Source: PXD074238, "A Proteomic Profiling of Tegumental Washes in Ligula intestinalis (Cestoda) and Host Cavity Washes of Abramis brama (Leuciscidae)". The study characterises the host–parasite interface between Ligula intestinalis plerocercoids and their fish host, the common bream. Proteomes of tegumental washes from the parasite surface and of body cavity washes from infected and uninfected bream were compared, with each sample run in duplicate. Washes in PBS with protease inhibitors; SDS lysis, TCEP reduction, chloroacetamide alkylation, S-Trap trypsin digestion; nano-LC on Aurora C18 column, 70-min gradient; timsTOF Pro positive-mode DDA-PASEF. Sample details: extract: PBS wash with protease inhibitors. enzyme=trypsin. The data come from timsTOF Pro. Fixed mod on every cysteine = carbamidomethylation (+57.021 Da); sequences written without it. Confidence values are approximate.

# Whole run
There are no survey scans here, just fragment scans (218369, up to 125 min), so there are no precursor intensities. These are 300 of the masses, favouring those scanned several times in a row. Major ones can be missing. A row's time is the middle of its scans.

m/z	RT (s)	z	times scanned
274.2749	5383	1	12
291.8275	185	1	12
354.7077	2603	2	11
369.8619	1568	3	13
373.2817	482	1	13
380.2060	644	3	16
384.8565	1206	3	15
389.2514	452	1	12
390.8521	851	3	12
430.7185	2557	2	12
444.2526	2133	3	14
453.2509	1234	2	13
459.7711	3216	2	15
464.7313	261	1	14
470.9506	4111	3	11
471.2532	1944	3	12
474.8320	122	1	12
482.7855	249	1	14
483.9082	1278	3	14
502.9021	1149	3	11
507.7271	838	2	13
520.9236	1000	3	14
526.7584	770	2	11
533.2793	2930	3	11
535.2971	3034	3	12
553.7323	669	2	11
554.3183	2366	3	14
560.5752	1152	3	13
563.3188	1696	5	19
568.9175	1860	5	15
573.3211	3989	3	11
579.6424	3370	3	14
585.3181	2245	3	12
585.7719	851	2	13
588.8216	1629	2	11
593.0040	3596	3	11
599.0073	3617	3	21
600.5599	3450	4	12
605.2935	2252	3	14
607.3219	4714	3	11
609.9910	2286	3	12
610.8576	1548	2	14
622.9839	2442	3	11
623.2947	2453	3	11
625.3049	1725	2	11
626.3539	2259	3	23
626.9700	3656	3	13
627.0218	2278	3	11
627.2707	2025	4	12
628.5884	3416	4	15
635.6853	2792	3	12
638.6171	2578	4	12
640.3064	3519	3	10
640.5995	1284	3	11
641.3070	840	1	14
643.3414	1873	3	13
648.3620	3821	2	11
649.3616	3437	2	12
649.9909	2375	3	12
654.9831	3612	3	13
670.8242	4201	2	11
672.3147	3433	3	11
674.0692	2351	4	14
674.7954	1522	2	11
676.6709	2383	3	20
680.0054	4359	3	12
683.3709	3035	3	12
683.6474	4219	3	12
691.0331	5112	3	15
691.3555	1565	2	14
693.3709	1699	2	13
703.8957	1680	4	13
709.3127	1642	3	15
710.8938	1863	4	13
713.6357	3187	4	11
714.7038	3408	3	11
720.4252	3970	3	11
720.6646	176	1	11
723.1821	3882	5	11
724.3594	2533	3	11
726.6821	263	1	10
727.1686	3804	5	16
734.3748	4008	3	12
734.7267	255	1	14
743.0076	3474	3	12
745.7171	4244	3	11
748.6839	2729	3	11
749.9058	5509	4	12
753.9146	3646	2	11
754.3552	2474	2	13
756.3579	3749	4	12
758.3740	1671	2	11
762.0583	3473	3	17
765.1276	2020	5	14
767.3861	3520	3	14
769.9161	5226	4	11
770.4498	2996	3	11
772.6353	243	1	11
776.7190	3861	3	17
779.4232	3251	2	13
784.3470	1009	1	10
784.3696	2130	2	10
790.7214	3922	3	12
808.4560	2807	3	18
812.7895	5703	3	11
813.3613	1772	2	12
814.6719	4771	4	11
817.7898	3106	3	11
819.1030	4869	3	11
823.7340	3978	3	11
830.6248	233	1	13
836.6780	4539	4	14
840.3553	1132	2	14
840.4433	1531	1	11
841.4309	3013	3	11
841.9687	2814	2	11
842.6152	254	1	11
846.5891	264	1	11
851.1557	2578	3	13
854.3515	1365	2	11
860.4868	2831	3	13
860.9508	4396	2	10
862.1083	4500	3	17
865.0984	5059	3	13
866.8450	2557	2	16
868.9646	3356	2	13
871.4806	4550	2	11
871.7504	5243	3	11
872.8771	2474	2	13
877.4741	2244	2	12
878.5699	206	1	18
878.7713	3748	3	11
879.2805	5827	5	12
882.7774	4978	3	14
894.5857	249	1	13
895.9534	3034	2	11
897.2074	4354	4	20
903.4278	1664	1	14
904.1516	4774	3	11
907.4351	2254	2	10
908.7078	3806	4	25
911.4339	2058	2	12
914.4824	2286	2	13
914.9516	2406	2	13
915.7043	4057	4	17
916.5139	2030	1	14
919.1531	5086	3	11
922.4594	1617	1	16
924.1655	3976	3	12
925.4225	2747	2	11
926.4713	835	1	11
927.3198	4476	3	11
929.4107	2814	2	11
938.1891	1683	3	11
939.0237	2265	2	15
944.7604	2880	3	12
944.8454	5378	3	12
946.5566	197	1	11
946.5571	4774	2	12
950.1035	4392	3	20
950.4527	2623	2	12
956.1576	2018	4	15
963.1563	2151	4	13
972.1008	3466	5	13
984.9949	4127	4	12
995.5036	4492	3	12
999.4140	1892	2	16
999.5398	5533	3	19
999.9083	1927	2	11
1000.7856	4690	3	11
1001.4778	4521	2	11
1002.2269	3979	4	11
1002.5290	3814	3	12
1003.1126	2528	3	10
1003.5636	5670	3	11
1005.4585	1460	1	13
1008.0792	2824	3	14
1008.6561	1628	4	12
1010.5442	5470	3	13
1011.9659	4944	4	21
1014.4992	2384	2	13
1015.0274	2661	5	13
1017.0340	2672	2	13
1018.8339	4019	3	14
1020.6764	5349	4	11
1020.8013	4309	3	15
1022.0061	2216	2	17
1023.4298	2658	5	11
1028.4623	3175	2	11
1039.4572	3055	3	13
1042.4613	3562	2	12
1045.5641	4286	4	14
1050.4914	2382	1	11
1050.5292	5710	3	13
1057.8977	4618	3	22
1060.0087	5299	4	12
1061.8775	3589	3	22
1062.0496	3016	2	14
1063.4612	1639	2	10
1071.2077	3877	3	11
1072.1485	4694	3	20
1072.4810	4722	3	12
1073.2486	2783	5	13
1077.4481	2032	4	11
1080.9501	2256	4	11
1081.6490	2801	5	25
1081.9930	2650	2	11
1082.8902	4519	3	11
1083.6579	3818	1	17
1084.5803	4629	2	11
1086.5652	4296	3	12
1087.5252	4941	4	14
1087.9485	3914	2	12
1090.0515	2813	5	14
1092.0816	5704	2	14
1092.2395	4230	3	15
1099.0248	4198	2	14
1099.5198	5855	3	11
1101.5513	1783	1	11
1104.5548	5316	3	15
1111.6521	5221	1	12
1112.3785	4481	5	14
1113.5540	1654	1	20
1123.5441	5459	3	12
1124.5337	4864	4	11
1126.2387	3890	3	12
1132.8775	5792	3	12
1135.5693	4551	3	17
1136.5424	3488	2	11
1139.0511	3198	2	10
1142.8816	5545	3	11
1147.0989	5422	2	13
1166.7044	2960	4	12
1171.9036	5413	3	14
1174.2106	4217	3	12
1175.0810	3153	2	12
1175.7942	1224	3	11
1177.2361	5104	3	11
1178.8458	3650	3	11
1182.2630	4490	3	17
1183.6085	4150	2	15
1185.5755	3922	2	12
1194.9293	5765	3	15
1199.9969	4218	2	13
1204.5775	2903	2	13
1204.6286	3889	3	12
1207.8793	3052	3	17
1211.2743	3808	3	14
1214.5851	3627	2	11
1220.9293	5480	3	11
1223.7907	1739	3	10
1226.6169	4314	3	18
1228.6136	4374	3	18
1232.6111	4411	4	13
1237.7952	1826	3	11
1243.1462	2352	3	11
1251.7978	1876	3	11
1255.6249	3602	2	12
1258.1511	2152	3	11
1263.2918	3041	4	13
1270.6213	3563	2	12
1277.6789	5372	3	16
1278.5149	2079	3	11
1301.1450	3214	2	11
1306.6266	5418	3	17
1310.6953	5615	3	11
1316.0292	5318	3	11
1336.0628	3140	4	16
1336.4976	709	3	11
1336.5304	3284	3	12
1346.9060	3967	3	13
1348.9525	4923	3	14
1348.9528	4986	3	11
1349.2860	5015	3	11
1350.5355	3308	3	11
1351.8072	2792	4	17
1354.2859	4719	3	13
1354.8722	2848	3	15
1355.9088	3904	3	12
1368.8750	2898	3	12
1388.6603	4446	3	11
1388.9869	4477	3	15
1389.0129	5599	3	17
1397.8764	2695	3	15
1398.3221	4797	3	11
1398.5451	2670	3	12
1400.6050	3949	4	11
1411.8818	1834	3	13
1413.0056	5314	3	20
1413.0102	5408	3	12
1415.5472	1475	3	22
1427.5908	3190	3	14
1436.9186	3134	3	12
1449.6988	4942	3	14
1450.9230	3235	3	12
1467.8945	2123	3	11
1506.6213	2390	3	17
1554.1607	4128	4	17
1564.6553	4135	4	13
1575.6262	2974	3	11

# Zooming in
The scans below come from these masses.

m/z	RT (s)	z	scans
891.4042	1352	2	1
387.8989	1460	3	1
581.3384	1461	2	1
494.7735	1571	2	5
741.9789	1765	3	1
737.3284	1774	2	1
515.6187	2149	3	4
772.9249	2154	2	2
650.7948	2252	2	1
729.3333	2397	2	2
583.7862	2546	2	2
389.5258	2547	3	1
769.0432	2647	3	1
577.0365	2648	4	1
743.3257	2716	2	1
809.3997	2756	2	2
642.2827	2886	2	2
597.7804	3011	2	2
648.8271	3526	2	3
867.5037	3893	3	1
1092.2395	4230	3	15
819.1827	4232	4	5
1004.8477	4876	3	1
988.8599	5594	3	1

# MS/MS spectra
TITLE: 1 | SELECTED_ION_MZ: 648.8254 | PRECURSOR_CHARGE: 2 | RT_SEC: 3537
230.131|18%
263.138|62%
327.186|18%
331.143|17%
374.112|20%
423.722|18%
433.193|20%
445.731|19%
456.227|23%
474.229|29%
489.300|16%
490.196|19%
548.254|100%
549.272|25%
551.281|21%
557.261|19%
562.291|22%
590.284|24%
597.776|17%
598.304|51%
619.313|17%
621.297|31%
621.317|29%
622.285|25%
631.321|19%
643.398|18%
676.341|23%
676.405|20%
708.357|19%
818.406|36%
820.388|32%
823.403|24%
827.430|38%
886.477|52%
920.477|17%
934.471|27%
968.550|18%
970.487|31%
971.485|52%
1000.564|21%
Top candidate: TPQFFKPGMPF
Estimated confidence: near certain, 99%
Ions assigned:
ion	m/z
y5+	548.254
y2+	263.138
y10++	598.304
y8+	970.487
b5+	621.297
b4+	474.229
y7+	823.403
b4-H2O+	456.227
y6+	676.341
b7++	423.722

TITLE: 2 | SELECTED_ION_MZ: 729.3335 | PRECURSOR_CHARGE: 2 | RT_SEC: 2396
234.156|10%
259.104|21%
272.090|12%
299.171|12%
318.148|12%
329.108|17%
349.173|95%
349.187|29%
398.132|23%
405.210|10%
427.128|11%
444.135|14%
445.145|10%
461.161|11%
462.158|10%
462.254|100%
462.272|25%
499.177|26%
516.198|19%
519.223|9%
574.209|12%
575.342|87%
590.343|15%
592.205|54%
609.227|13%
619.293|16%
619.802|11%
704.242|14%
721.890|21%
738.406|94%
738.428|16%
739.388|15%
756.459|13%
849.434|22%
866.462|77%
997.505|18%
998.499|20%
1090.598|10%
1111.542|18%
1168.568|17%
Top candidate: DSSGNMQYLLDSK
Estimated confidence: near certain, 99%
Ions assigned:
ion	m/z
y4+	462.254
y3+	349.173
y6+	738.406
y5+	575.342
y7+	866.462
b6+	592.205
y7-NH3+	849.434
int SGN	259.104
y8+	997.505
y9+	1111.542
b4-H2O+	329.108
y10+	1168.568
y11-H2O++	619.293
b5-NH3+	444.135
b3-H2O+	272.090
b5+	461.161

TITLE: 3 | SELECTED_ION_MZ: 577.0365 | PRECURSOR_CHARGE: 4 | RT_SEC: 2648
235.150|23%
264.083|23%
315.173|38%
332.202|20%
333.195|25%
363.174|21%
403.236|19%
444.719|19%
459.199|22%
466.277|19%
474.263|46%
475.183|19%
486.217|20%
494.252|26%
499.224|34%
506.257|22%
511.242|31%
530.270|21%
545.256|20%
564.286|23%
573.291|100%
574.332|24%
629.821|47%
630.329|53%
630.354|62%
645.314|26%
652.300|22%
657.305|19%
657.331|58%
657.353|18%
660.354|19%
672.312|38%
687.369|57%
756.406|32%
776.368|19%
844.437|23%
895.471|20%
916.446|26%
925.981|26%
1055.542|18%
Top candidate: KHDIYVCMISYAHNVAAQGK
Estimated confidence: very likely, 90%
Ions assigned:
ion	m/z
y11++	573.291
b5+	657.331
y7+	687.369
y12++ isotope	630.329
y12++	629.821
y5+	474.263
y3-NH3+	315.173
b6+	756.406
b7+	916.446
y11-H2O++	564.286
int SYAH	459.199
b3-H2O+	363.174
y9+	895.471
y4+	403.236

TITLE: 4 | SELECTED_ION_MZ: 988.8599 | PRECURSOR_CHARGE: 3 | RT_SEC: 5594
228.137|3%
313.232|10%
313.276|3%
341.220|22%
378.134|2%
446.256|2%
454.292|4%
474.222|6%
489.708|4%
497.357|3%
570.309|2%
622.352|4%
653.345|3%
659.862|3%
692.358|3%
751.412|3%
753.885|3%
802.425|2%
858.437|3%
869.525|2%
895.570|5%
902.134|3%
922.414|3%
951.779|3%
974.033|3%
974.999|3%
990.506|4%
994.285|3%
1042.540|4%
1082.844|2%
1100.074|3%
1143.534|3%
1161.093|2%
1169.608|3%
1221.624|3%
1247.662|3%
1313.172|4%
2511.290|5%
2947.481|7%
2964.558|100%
Top candidate: IGGILANELSVDEAALHAAVFAINEAIDK
Estimated confidence: toss-up, 60%
Ions assigned:
ion	m/z
b4+	341.220
y24+	2511.290
y19-NH3++	990.506
b7-NH3+	622.352
y20++	1042.540
b3+	228.137
b8-NH3+	751.412
y4+	446.256
y7+	802.425

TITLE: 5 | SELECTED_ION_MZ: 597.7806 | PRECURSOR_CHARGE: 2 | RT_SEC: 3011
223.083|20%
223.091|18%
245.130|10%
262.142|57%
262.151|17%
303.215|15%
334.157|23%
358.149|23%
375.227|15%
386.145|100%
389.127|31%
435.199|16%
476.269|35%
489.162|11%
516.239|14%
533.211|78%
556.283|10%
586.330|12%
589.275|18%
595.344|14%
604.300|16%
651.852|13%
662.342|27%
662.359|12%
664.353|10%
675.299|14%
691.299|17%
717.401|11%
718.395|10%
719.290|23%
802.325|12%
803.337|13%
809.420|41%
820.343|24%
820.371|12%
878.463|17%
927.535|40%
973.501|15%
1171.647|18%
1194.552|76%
Top candidate: (+27.99)-GHYFWTLDK
Estimated confidence: very likely, 90%
Ions assigned:
ion	m/z
b3+	386.145
b4+	533.211
prec+	1194.552
y2+	262.142
y6+	809.420
y4+	476.269
b6+	820.343
b5+	719.290
a3+	358.149
int FW	334.157
b2+	223.083
prec-NH3++	589.275
a5+	691.299
y3+	375.227
y5+	662.359
b6-H2O+	802.325

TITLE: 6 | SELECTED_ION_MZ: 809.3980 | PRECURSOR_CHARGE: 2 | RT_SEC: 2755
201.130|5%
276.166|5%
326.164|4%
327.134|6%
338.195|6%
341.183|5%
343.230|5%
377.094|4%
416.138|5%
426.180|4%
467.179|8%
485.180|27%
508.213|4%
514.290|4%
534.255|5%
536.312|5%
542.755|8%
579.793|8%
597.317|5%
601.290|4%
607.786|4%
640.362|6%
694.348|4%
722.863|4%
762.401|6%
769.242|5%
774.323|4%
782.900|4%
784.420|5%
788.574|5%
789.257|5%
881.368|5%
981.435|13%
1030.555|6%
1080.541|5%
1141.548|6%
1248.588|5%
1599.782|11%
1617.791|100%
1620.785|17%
Top candidate: not identified

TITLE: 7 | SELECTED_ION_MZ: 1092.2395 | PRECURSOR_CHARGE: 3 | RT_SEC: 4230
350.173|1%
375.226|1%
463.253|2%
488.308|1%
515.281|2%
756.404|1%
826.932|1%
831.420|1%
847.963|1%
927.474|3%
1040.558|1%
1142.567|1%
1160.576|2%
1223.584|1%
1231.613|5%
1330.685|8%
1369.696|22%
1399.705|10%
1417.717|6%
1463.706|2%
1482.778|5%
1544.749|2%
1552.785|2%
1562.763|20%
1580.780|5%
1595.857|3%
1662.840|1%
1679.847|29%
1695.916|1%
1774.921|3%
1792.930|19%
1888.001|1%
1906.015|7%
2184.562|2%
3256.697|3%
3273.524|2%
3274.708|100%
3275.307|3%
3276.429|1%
Top candidate: TTVNVDKDSSVAVSFVIVPMTLESQHIEVK with an M+2 precursor
Estimated confidence: toss-up, 50%
Runners-up: TTVNVDKDSSVAVSFVIVPMTLESQ(+0.98)HIEVK with an M+1 precursor (long shot, 10%)
The 1 Da shift has two readings: isotope or deamidation.
Ions assigned (first sequence):
ion	m/z
b5+	515.281
y3+	375.226
y4+	488.308

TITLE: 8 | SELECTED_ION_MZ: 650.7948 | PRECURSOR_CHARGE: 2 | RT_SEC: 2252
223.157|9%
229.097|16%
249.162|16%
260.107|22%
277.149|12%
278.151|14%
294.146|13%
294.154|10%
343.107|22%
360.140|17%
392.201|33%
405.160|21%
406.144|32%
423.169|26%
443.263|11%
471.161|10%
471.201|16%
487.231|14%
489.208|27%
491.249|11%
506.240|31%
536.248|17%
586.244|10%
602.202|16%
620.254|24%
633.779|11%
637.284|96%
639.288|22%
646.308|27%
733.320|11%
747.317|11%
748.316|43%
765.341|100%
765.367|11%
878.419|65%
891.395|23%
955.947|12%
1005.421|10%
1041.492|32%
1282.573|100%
Top candidate: QMYLQMNNMK
Estimated confidence: near certain, 99%
Ions assigned:
ion	m/z
y6+	765.341
y5+	637.284
y7+	878.419
y6-NH3+	748.316
y3+	392.201
y8+	1041.492
b3-NH3+	406.144
y4+	506.240
y4-NH3+	489.208
b5-H2O+	646.308
b3+	423.169
y5-NH3+	620.254
b7-H2O+	891.395
b2+	260.107
b3-H2O+	405.160
b4+	536.248
int LQMN	487.231
y2+	278.151
b8-H2O+	1005.421

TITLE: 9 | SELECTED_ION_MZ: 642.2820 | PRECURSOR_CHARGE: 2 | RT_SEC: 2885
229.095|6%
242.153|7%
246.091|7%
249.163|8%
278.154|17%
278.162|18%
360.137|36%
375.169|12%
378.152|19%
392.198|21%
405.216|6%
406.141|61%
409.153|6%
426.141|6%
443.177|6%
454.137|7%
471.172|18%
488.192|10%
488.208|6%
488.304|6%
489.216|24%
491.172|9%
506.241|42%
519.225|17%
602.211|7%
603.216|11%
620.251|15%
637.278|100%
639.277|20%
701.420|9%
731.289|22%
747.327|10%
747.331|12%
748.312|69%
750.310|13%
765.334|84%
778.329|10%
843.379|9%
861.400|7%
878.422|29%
Against scan 8, the neutral mass is about 17.03 Da lighter. Shared peaks include that scan's y2+, y3+, y4+, y5+, y6+ and y7+. Moved by the same mass: scan 8's b3+ to 406.141, b4+ to 519.225.
Top candidate: (-17.03)-QMYLQMNNMK
Estimated confidence: near certain, 99%
Ions assigned:
ion	m/z
y5+	637.278
y6+	765.334
y6-NH3+	748.312
b3+	406.141
y4+	506.241
y7+	878.422
y4-NH3+	489.216
y3+	392.198
a3+	378.152
b4+	519.225
y2+	278.154
y5-NH3+	620.251
y3-NH3+	375.169
int QMNN	488.192
b6+	778.329
int MNNM	491.172
y7-NH3+	861.400
int MN	246.091
int YLQ	405.216
int NN	229.095

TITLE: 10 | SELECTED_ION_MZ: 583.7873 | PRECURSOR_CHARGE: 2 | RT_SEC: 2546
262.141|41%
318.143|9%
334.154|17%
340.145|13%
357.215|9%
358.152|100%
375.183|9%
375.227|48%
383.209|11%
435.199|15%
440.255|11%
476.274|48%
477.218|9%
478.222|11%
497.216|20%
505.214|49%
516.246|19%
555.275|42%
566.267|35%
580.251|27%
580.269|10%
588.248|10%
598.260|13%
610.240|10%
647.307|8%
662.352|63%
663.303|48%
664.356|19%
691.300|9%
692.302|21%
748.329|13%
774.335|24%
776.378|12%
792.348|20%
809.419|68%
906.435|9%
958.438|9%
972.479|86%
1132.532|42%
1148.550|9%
Against scan 5, the neutral mass is about 27.99 Da lighter. The peaks in common include that scan's y2+, y3+, y4+, y5+ and y6+. Moved by the same mass: that scan's b3+ to 358.152, b4+ to 505.214, b5+ to 691.300, b6+ to 792.348.
Top candidate: GHYFWTLDK
Estimated confidence: near certain, 99%
Ions assigned:
ion	m/z
b3+	358.152
y7+	972.479
y6+	809.419
y5+	662.352
b4+	505.214
y4+	476.274
y3+	375.227
a5+	663.303
y8++	555.275
y2+	262.141
b6-H2O+	774.335
b6+	792.348
int YFW	497.216
int WTLD	516.246
int FW	334.154
b3-H2O+	340.145
b5+	691.300
y3-H2O+	357.215

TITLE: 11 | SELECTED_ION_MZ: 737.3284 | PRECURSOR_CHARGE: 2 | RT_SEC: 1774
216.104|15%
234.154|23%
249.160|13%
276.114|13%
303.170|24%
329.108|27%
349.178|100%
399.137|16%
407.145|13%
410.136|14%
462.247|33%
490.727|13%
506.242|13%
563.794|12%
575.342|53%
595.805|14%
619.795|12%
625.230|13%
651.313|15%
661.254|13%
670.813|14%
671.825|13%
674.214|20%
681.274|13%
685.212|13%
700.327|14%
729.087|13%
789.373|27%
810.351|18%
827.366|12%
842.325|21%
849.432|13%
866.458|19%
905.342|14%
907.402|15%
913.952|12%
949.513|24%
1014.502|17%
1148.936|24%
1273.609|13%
Relative to scan 2, the neutral mass is about 15.99 Da heavier. Shared peaks include that scan's y3+, y4+, y5+ and y7+.
Top candidate: DSSGNM(+15.99)QYLLDSK
Estimated confidence: very likely, 90%
Ions assigned:
ion	m/z
y3+	349.178
y5+	575.342
y4+	462.247
b4-H2O+	329.108
y7+	866.458
y12-H2O++	670.813
y7-NH3+	849.432

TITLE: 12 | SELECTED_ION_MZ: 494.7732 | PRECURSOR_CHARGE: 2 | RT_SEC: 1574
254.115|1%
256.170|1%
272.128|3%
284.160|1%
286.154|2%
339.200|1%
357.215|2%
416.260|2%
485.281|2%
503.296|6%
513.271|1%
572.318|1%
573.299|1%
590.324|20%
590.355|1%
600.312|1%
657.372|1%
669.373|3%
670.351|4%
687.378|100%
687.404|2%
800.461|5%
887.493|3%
Top candidate: TSIPSSLQR
Estimated confidence: near certain, 99%
Ions assigned:
ion	m/z
y6+	687.378
y5+	590.324
y4+	503.296
y7+	800.461
y6-NH3+	670.351
y8+	887.493
y6-H2O+	669.373
y2-NH3+	286.154
y3+	416.260
y4-H2O+	485.281
b3-H2O+	284.160
y5-H2O+	572.318

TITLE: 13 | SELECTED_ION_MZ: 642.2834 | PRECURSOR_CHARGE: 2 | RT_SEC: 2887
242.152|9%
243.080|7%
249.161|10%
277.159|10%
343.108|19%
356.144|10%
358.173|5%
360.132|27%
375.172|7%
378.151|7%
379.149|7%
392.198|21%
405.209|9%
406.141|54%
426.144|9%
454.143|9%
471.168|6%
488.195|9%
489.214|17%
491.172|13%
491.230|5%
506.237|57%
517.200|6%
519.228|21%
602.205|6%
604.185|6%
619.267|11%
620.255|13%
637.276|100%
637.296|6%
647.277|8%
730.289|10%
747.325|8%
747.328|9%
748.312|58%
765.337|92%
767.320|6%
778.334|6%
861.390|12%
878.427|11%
The same precursor as scan 9 and at about the same time. Shared peaks include scan 9's b3+, b4+, b6+, y3+, y4+, y5+, y6+ and y7+.
Top candidate: (-17.03)-QMYLQMNNMK
Estimated confidence: near certain, 99%
Ions assigned:
ion	m/z
y5+	637.276
y6+	765.337
y6-NH3+	748.312
y4+	506.237
b3+	406.141
int MNN	360.132
y3+	392.198
b4+	519.228
y4-NH3+	489.214
int MNNM	491.172
y5-NH3+	620.255
y7-NH3+	861.390
y7+	878.427
int QMNN	488.195
b5+	647.277
b2+	243.080
a3+	378.151
y3-NH3+	375.172
b6+	778.334
a4+	491.230

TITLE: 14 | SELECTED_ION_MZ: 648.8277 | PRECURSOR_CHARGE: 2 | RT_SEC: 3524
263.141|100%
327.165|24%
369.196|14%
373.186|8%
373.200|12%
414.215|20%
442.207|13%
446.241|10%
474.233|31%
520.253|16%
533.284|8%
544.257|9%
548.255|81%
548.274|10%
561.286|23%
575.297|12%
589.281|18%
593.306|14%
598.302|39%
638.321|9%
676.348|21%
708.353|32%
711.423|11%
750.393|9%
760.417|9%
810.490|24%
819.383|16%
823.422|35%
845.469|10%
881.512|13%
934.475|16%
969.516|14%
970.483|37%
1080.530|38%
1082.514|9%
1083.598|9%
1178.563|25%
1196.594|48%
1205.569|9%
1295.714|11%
The same precursor as scan 1 and at about the same time. Shared peaks include scan 1's b4+, y2+, y5+, y6+, y7+, y8+ and y10++.
Top candidate: TPQFFKPGMPF
Estimated confidence: near certain, 99%
Ions assigned:
ion	m/z
y2+	263.141
y5+	548.255
y10++	598.302
y8+	970.483
y7+	823.422
b4+	474.233
y10-NH3+	1178.563
b3+	327.165
y6+	676.348
int KPGM	414.215
int PQFF	520.253
a4+	446.241
int PQF	373.186

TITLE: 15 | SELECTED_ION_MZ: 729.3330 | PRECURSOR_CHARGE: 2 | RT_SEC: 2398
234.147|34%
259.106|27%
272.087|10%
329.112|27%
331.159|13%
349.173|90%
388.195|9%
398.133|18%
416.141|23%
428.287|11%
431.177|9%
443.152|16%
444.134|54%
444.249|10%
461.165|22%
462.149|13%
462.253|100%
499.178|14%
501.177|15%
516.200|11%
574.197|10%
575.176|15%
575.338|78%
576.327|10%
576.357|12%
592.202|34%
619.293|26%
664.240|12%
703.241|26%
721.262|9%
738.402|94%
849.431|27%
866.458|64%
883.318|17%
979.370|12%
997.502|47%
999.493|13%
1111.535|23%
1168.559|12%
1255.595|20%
The same precursor as scan 2 and at about the same time. Recurring here: scan 2's y3+, y4+, y5+, y6+, y7+, y8+, y9+ and y10+.
Top candidate: DSSGNMQYLLDSK
Estimated confidence: near certain, 99%
Ions assigned:
ion	m/z
y4+	462.253
y6+	738.402
y3+	349.173
y5+	575.338
y7+	866.458
b5-NH3+	444.134
y8+	997.502
y2+	234.147
b6+	592.202
b4-H2O+	329.112
y7-NH3+	849.431
b7-NH3+	703.241
y11-H2O++	619.293
y9+	1111.535
b5+	461.165
y11+	1255.595
b8+	883.318
b5-H2O+	443.152
b6-NH3+	575.176
y3-H2O+	331.159
y10+	1168.559
b9-NH3+	979.370
y4-H2O+	444.249
b3-H2O+	272.087
b6-H2O+	574.197

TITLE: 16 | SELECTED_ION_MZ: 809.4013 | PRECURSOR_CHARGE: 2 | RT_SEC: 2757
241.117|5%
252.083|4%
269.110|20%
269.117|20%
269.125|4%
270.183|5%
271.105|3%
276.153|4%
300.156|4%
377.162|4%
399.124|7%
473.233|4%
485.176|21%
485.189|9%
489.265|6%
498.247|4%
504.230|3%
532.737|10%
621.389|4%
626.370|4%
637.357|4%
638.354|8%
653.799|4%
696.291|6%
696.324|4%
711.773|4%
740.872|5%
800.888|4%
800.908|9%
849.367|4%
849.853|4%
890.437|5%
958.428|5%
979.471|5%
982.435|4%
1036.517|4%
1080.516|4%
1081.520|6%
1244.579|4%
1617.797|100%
Top candidate: QMQD(-18.01)PNTAITFLEK
Estimated confidence: long shot, 20%
Runners-up: QMQDPNT(-18.01)AITFLEK (long shot, 10%)
Same sequence; the site is what is uncertain.
Ions assigned (first sequence):
ion	m/z
prec+	1617.797
b4+	485.176
y2+	276.153
prec-NH3++	800.888
y5+	637.357

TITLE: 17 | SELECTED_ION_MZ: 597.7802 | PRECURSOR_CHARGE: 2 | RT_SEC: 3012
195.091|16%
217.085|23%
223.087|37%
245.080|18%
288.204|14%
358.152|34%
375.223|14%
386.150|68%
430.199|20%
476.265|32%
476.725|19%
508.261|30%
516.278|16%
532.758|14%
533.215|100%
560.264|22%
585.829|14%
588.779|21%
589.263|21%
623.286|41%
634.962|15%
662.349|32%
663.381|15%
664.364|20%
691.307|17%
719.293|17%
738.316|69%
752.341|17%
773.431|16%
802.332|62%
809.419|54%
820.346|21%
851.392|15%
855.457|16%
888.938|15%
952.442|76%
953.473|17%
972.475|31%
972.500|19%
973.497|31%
Same precursor as scan 5 and at about the same time. Recurring here: scan 5's b3+, b4+, b5+, b6+, y3+, y4+, y5+ and y6+.
Top candidate: (+27.99)-GHYFWTLDK
Estimated confidence: very likely, 85%
Ions assigned:
ion	m/z
b4+	533.215
b3+	386.150
b6-H2O+	802.332
y6+	809.419
b2+	223.087
a3+	358.152
y5+	662.349
y4+	476.265
y7+	972.475
prec-NH3++	589.263
b6+	820.346
prec-H2O++	588.779
b5+	719.293
a2+	195.091
y3+	375.223

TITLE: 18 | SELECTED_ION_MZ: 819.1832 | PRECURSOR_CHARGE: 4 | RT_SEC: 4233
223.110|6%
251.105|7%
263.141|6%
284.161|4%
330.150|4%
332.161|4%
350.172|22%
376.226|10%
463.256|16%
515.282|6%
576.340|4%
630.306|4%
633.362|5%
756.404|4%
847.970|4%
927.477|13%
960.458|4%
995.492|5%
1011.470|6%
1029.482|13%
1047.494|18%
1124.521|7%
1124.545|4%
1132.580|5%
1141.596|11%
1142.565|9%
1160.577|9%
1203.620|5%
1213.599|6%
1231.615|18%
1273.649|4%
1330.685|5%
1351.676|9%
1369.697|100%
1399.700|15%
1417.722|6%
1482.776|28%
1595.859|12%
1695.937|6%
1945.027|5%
Top candidate: TTVNVDKDSSVAVSFVIVPMTLESQHIEVK with an M+1 precursor
Estimated confidence: toss-up, 50%
Ions assigned:
ion	m/z
b10+	1047.494
b10-H2O+	1029.482
b5+	515.282
b9+	960.458
b6+	630.306
b3-H2O+	284.161

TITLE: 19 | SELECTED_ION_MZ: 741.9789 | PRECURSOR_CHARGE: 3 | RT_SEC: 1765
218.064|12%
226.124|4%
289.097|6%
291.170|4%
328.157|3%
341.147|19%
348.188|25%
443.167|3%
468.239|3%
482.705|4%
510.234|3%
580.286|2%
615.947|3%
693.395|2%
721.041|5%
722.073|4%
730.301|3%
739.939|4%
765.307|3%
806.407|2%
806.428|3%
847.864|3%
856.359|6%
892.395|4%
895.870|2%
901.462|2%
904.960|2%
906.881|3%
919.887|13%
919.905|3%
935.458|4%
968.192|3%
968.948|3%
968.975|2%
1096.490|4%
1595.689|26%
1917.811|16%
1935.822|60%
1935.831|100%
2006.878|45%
Top candidate: no peptide assigned

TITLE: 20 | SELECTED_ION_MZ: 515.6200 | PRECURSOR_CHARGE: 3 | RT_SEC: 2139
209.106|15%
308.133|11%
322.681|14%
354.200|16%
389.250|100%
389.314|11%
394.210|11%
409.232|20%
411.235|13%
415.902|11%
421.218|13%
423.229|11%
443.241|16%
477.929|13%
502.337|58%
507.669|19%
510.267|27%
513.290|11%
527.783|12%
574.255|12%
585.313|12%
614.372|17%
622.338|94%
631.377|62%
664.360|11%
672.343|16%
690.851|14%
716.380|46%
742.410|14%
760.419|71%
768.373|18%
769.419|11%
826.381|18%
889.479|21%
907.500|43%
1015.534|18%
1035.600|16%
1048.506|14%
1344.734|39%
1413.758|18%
Top candidate: LSTHAKFEEILTR
Estimated confidence: near certain, 99%
Ions assigned:
ion	m/z
y3+	389.250
y10++	622.338
y6+	760.419
y5+	631.377
y4+	502.337
y12++	716.380
y7+	907.500
y11+	1344.734
b5+	510.267
y7-H2O+	889.479
y12-H2O+	1413.758
y8+	1035.600
y6-H2O+	742.410
b4-H2O+	421.218
y11-NH3++	664.360

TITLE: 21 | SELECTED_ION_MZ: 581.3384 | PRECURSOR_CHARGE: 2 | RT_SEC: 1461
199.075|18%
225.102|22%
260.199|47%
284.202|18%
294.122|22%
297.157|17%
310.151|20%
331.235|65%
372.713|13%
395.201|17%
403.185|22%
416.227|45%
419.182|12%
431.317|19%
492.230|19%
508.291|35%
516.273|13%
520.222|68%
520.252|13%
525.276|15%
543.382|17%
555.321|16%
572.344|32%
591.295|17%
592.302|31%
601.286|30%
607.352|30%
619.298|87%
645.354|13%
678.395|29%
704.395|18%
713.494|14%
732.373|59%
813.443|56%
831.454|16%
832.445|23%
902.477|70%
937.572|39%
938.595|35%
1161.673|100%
Top candidate: SHSHAVLVALK
Estimated confidence: near certain, 99%
Ions assigned:
ion	m/z
prec+	1161.673
b6+	619.298
b9+	902.477
b5+	520.222
y3+	331.235
b7+	732.373
b8-H2O+	813.443
y2+	260.199
b8++	416.227
y9+	937.572
b10++	508.291
prec-H2O++	572.344
b6-H2O+	601.286
b2+	225.102
b3-H2O+	294.122
b6++	310.151
a5+	492.230
int SHAV	395.201
y5+	543.382
b8+	831.454
y7+	713.494

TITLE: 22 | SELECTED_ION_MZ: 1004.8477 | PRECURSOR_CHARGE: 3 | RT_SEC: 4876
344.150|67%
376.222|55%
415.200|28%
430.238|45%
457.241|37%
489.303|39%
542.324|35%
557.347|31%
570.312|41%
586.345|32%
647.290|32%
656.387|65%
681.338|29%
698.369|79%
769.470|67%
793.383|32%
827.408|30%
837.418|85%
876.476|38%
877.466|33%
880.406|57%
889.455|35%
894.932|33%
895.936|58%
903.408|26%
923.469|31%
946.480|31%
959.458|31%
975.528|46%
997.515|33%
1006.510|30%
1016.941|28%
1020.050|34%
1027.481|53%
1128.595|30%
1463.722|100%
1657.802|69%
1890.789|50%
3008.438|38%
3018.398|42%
Top candidate: LLGLGMALLENVDPNPENFVCAGVIQTK
Estimated confidence: very likely, 90%
Ions assigned:
ion	m/z
y15++	837.418
b8+	769.470
b7+	656.387
y3+	376.222
y9+	975.528
y4+	489.303
y8+	876.476
y16++	894.932

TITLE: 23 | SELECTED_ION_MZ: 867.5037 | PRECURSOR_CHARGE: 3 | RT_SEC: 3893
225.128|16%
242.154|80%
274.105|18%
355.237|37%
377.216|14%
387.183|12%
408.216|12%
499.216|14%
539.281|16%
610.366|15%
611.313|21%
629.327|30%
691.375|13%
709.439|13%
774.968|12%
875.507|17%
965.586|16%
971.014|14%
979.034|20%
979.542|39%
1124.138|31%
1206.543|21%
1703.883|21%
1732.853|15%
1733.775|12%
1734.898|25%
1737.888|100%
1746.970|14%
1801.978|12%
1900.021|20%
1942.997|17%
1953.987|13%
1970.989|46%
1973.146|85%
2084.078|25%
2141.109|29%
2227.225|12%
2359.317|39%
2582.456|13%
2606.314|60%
Top candidate: LQISGDP(+15.99)GARVGLVVVDKAVHVLNK
Estimated confidence: long shot, 30%
Ions assigned:
ion	m/z
b20-H2O+	1973.146
b2+	242.154
y23+	2359.317
b3+	355.237
b2-NH3+	225.128
y5+	610.366
y6+	709.439
b22+	2227.225

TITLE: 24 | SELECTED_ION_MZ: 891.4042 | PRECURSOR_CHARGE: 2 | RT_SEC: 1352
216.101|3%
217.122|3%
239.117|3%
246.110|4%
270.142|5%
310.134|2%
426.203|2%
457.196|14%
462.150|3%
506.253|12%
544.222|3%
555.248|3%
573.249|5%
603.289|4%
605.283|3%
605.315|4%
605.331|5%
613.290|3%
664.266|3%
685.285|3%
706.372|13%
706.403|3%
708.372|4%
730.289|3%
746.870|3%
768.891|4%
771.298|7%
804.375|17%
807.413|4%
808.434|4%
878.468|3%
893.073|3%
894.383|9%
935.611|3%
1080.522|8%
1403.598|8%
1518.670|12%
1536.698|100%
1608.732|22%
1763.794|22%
Top candidate: SSAPTEESDATTVTETR
Estimated confidence: near certain, 99%
Ions assigned:
ion	m/z
y14+	1536.698
y15++	804.375
int PTEE	457.196
y6+	706.372
y4+	506.253
y14-H2O+	1518.670
y10+	1080.522
y5+	605.331
b6+	573.249
int APT	270.142
b3+	246.110
y7+	807.413
b6-H2O+	555.248
int PTEES	544.222
y11++	605.283
y8+	878.468
b5-H2O+	426.203

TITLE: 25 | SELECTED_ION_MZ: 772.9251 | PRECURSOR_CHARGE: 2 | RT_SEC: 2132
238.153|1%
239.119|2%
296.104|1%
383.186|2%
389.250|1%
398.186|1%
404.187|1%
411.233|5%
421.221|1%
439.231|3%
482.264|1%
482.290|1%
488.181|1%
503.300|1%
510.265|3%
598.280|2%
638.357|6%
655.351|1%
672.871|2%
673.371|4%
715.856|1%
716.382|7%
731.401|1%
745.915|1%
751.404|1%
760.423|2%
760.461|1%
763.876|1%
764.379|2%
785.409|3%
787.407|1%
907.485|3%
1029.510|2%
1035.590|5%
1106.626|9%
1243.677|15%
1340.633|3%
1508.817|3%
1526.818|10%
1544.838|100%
Same neutral mass as scan 20, in a different charge state and at about the same time. Shared peaks include scan 20's b5+, y3+, y6+, y7+, y8+ and y12++.
Top candidate: LSTHAKFEEILTR
Estimated confidence: near certain, 99%
Ions assigned:
ion	m/z
prec+	1544.838
y10+	1243.677
y9+	1106.626
y12++	716.382
b6+	638.357
y8+	1035.590
a4+	411.233
b5+	510.265
b4+	439.231
y7+	907.485
y6+	760.423
y11++	672.871
b4-H2O+	421.221
y3+	389.250

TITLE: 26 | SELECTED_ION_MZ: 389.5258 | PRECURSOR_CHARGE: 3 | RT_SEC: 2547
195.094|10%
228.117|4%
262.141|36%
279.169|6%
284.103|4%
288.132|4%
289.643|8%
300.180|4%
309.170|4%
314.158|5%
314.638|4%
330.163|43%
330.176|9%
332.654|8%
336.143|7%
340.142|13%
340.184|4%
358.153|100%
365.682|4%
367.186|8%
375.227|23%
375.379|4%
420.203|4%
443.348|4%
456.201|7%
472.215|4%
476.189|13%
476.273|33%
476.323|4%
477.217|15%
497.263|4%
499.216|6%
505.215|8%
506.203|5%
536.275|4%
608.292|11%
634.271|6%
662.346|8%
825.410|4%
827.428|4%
The same neutral mass as scan 10, in a different charge state and at about the same time. The peaks in common include scan 10's b3+, b4+, y2+, y3+, y4+ and y5+.
Top candidate: GHYFWTLDK
Estimated confidence: near certain, 98%
Ions assigned:
ion	m/z
b3+	358.153
y2+	262.141
y4+	476.273
y3+	375.227
b3-H2O+	340.142
y5+	662.346
b4+	505.215

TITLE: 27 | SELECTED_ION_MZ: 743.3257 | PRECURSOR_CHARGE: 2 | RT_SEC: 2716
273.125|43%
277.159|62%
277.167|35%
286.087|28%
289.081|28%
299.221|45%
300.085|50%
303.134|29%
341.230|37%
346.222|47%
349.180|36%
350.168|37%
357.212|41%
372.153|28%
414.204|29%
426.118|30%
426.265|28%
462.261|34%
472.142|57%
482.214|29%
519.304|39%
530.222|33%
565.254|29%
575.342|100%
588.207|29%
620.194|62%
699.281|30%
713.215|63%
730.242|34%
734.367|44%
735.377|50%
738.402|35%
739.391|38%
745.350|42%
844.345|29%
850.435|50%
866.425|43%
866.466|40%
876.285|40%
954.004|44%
Top candidate: (+27.99)-DSSGNMQYLLDSK
Estimated confidence: long shot, 30%
Ions assigned:
ion	m/z
y5+	575.342
b6+	620.194
b3-H2O+	300.085
y7+	866.466
y6+	738.402
y4+	462.261
b7-H2O+	730.242

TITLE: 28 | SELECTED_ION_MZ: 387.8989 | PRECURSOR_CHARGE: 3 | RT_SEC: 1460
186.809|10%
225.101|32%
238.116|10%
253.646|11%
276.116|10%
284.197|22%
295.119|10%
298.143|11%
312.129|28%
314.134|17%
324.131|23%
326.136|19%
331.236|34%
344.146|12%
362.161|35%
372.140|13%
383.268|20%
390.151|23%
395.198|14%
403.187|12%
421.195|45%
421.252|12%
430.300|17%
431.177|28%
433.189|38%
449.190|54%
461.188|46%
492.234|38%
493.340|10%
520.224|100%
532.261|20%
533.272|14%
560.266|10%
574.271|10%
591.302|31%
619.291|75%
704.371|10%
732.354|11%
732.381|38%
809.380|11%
Same neutral mass as scan 21, in a different charge state and at about the same time. The peaks in common include that scan's b2+, b5+, b6+, b7+ and y3+.
Top candidate: SHSHAVLVALK
Estimated confidence: near certain, 99%
Ions assigned:
ion	m/z
b5+	520.224
b6+	619.291
b4+	449.190
a4+	421.195
b7+	732.381
a5+	492.234
y3+	331.236
b2+	225.101
a6+	591.302
b4-H2O+	431.177
b3+	312.129
int AVL	284.197
int AVLV	383.268
y4+	430.300

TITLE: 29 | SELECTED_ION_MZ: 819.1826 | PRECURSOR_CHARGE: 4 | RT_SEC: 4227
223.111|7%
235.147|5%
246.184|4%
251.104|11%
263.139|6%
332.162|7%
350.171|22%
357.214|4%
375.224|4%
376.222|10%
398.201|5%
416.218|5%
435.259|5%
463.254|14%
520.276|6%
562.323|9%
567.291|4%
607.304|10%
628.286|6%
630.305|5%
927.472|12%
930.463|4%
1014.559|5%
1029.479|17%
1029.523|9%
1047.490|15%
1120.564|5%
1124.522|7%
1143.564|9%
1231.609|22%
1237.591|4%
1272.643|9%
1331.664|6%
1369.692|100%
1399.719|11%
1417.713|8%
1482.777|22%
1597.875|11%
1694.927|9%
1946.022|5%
Top candidate: TTVNVDKDSSVAVSFVIVPMTLESQHIEVK with an M+1 precursor
Estimated confidence: toss-up, 60%
Ions assigned:
ion	m/z
b10-H2O+	1029.479
b10+	1047.490
b4+	416.218
b4-H2O+	398.201
b6+	630.305
y2+	246.184
y3+	375.224
y3-H2O+	357.214

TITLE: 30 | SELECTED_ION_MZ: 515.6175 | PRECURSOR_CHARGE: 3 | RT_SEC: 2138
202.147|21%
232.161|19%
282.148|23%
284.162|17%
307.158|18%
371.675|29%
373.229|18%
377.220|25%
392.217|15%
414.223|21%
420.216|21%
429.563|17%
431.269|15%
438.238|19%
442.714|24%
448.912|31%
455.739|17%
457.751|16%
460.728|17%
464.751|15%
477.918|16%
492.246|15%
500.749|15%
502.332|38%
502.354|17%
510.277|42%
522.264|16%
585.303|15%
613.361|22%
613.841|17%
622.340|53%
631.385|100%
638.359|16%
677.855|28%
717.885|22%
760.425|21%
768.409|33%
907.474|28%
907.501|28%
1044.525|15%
Same neutral mass as scan 25, in a different charge state and at about the same time. The peaks in common include scan 25's b5+, b6+, y6+ and y7+.
Top candidate: LSTHAKFEEILTR
Estimated confidence: near certain, 99%
Ions assigned:
ion	m/z
y5+	631.385
y10++	622.340
b5+	510.277
y4+	502.332
b7-NH3+	768.409
y7+	907.501
y5-H2O+	613.361
y6+	760.425
b3-H2O+	284.162
y10-NH3++	613.841
b6+	638.359
b9++	522.264
b8++	457.751

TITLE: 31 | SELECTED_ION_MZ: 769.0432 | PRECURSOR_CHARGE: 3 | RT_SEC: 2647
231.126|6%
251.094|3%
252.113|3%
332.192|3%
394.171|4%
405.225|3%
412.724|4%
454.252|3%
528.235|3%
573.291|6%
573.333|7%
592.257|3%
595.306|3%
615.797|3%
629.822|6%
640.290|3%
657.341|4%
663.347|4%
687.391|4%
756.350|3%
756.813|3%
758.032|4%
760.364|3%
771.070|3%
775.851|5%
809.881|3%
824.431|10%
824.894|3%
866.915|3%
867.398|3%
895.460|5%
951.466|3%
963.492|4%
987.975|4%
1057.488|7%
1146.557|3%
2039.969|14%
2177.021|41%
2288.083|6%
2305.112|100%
Same neutral mass as scan 3, at another charge and at about the same time. The peaks in common include that scan's b5+, y9+, y11++ and y12++.
Top candidate: KHDIYVCMISYAHNVAAQGK
Estimated confidence: near certain, 99%
Ions assigned:
ion	m/z
prec+	2305.112
y19+	2177.021
y18+	2039.969
y8+	824.431
y6+	573.333
y12++	629.822
y11++	573.291
y9+	895.460
b5+	657.341
y7+	687.391
y8++	412.724
b10-NH3++	615.797
b13++	809.881
b14++	866.915
y3+	332.192
y15++	824.894

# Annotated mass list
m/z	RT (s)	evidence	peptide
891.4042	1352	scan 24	SSAPTEESDATTVTETR
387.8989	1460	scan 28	SHSHAVLVALK
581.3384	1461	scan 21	SHSHAVLVALK
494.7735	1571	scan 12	TSIPSSLQR
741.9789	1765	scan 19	unlabelled
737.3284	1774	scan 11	DSSGNM(+15.99)QYLLDSK
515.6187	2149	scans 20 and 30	LSTHAKFEEILTR
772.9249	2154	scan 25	LSTHAKFEEILTR
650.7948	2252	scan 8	QMYLQMNNMK
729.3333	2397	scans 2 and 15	DSSGNMQYLLDSK
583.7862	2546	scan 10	GHYFWTLDK
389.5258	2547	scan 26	GHYFWTLDK
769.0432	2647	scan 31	KHDIYVCMISYAHNVAAQGK
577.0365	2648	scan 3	KHDIYVCMISYAHNVAAQGK
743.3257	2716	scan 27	(+27.99)-DSSGNMQYLLDSK (only a guess)
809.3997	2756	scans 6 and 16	QMQD(-18.01)PNTAITFLEK (only a guess)
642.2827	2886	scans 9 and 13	(-17.03)-QMYLQMNNMK
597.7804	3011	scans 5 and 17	(+27.99)-GHYFWTLDK
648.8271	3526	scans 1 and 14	TPQFFKPGMPF
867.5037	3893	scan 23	LQISGDP(+15.99)GARVGLVVVDKAVHVLNK (only a guess)
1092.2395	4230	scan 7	TTVNVDKDSSVAVSFVIVPMTLESQHIEVK with an M+2 precursor (only a guess)
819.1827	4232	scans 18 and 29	TTVNVDKDSSVAVSFVIVPMTLESQHIEVK with an M+1 precursor (uncertain)
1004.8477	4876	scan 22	LLGLGMALLENVDPNPENFVCAGVIQTK
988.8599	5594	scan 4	IGGILANELSVDEAALHAAVFAINEAIDK (uncertain)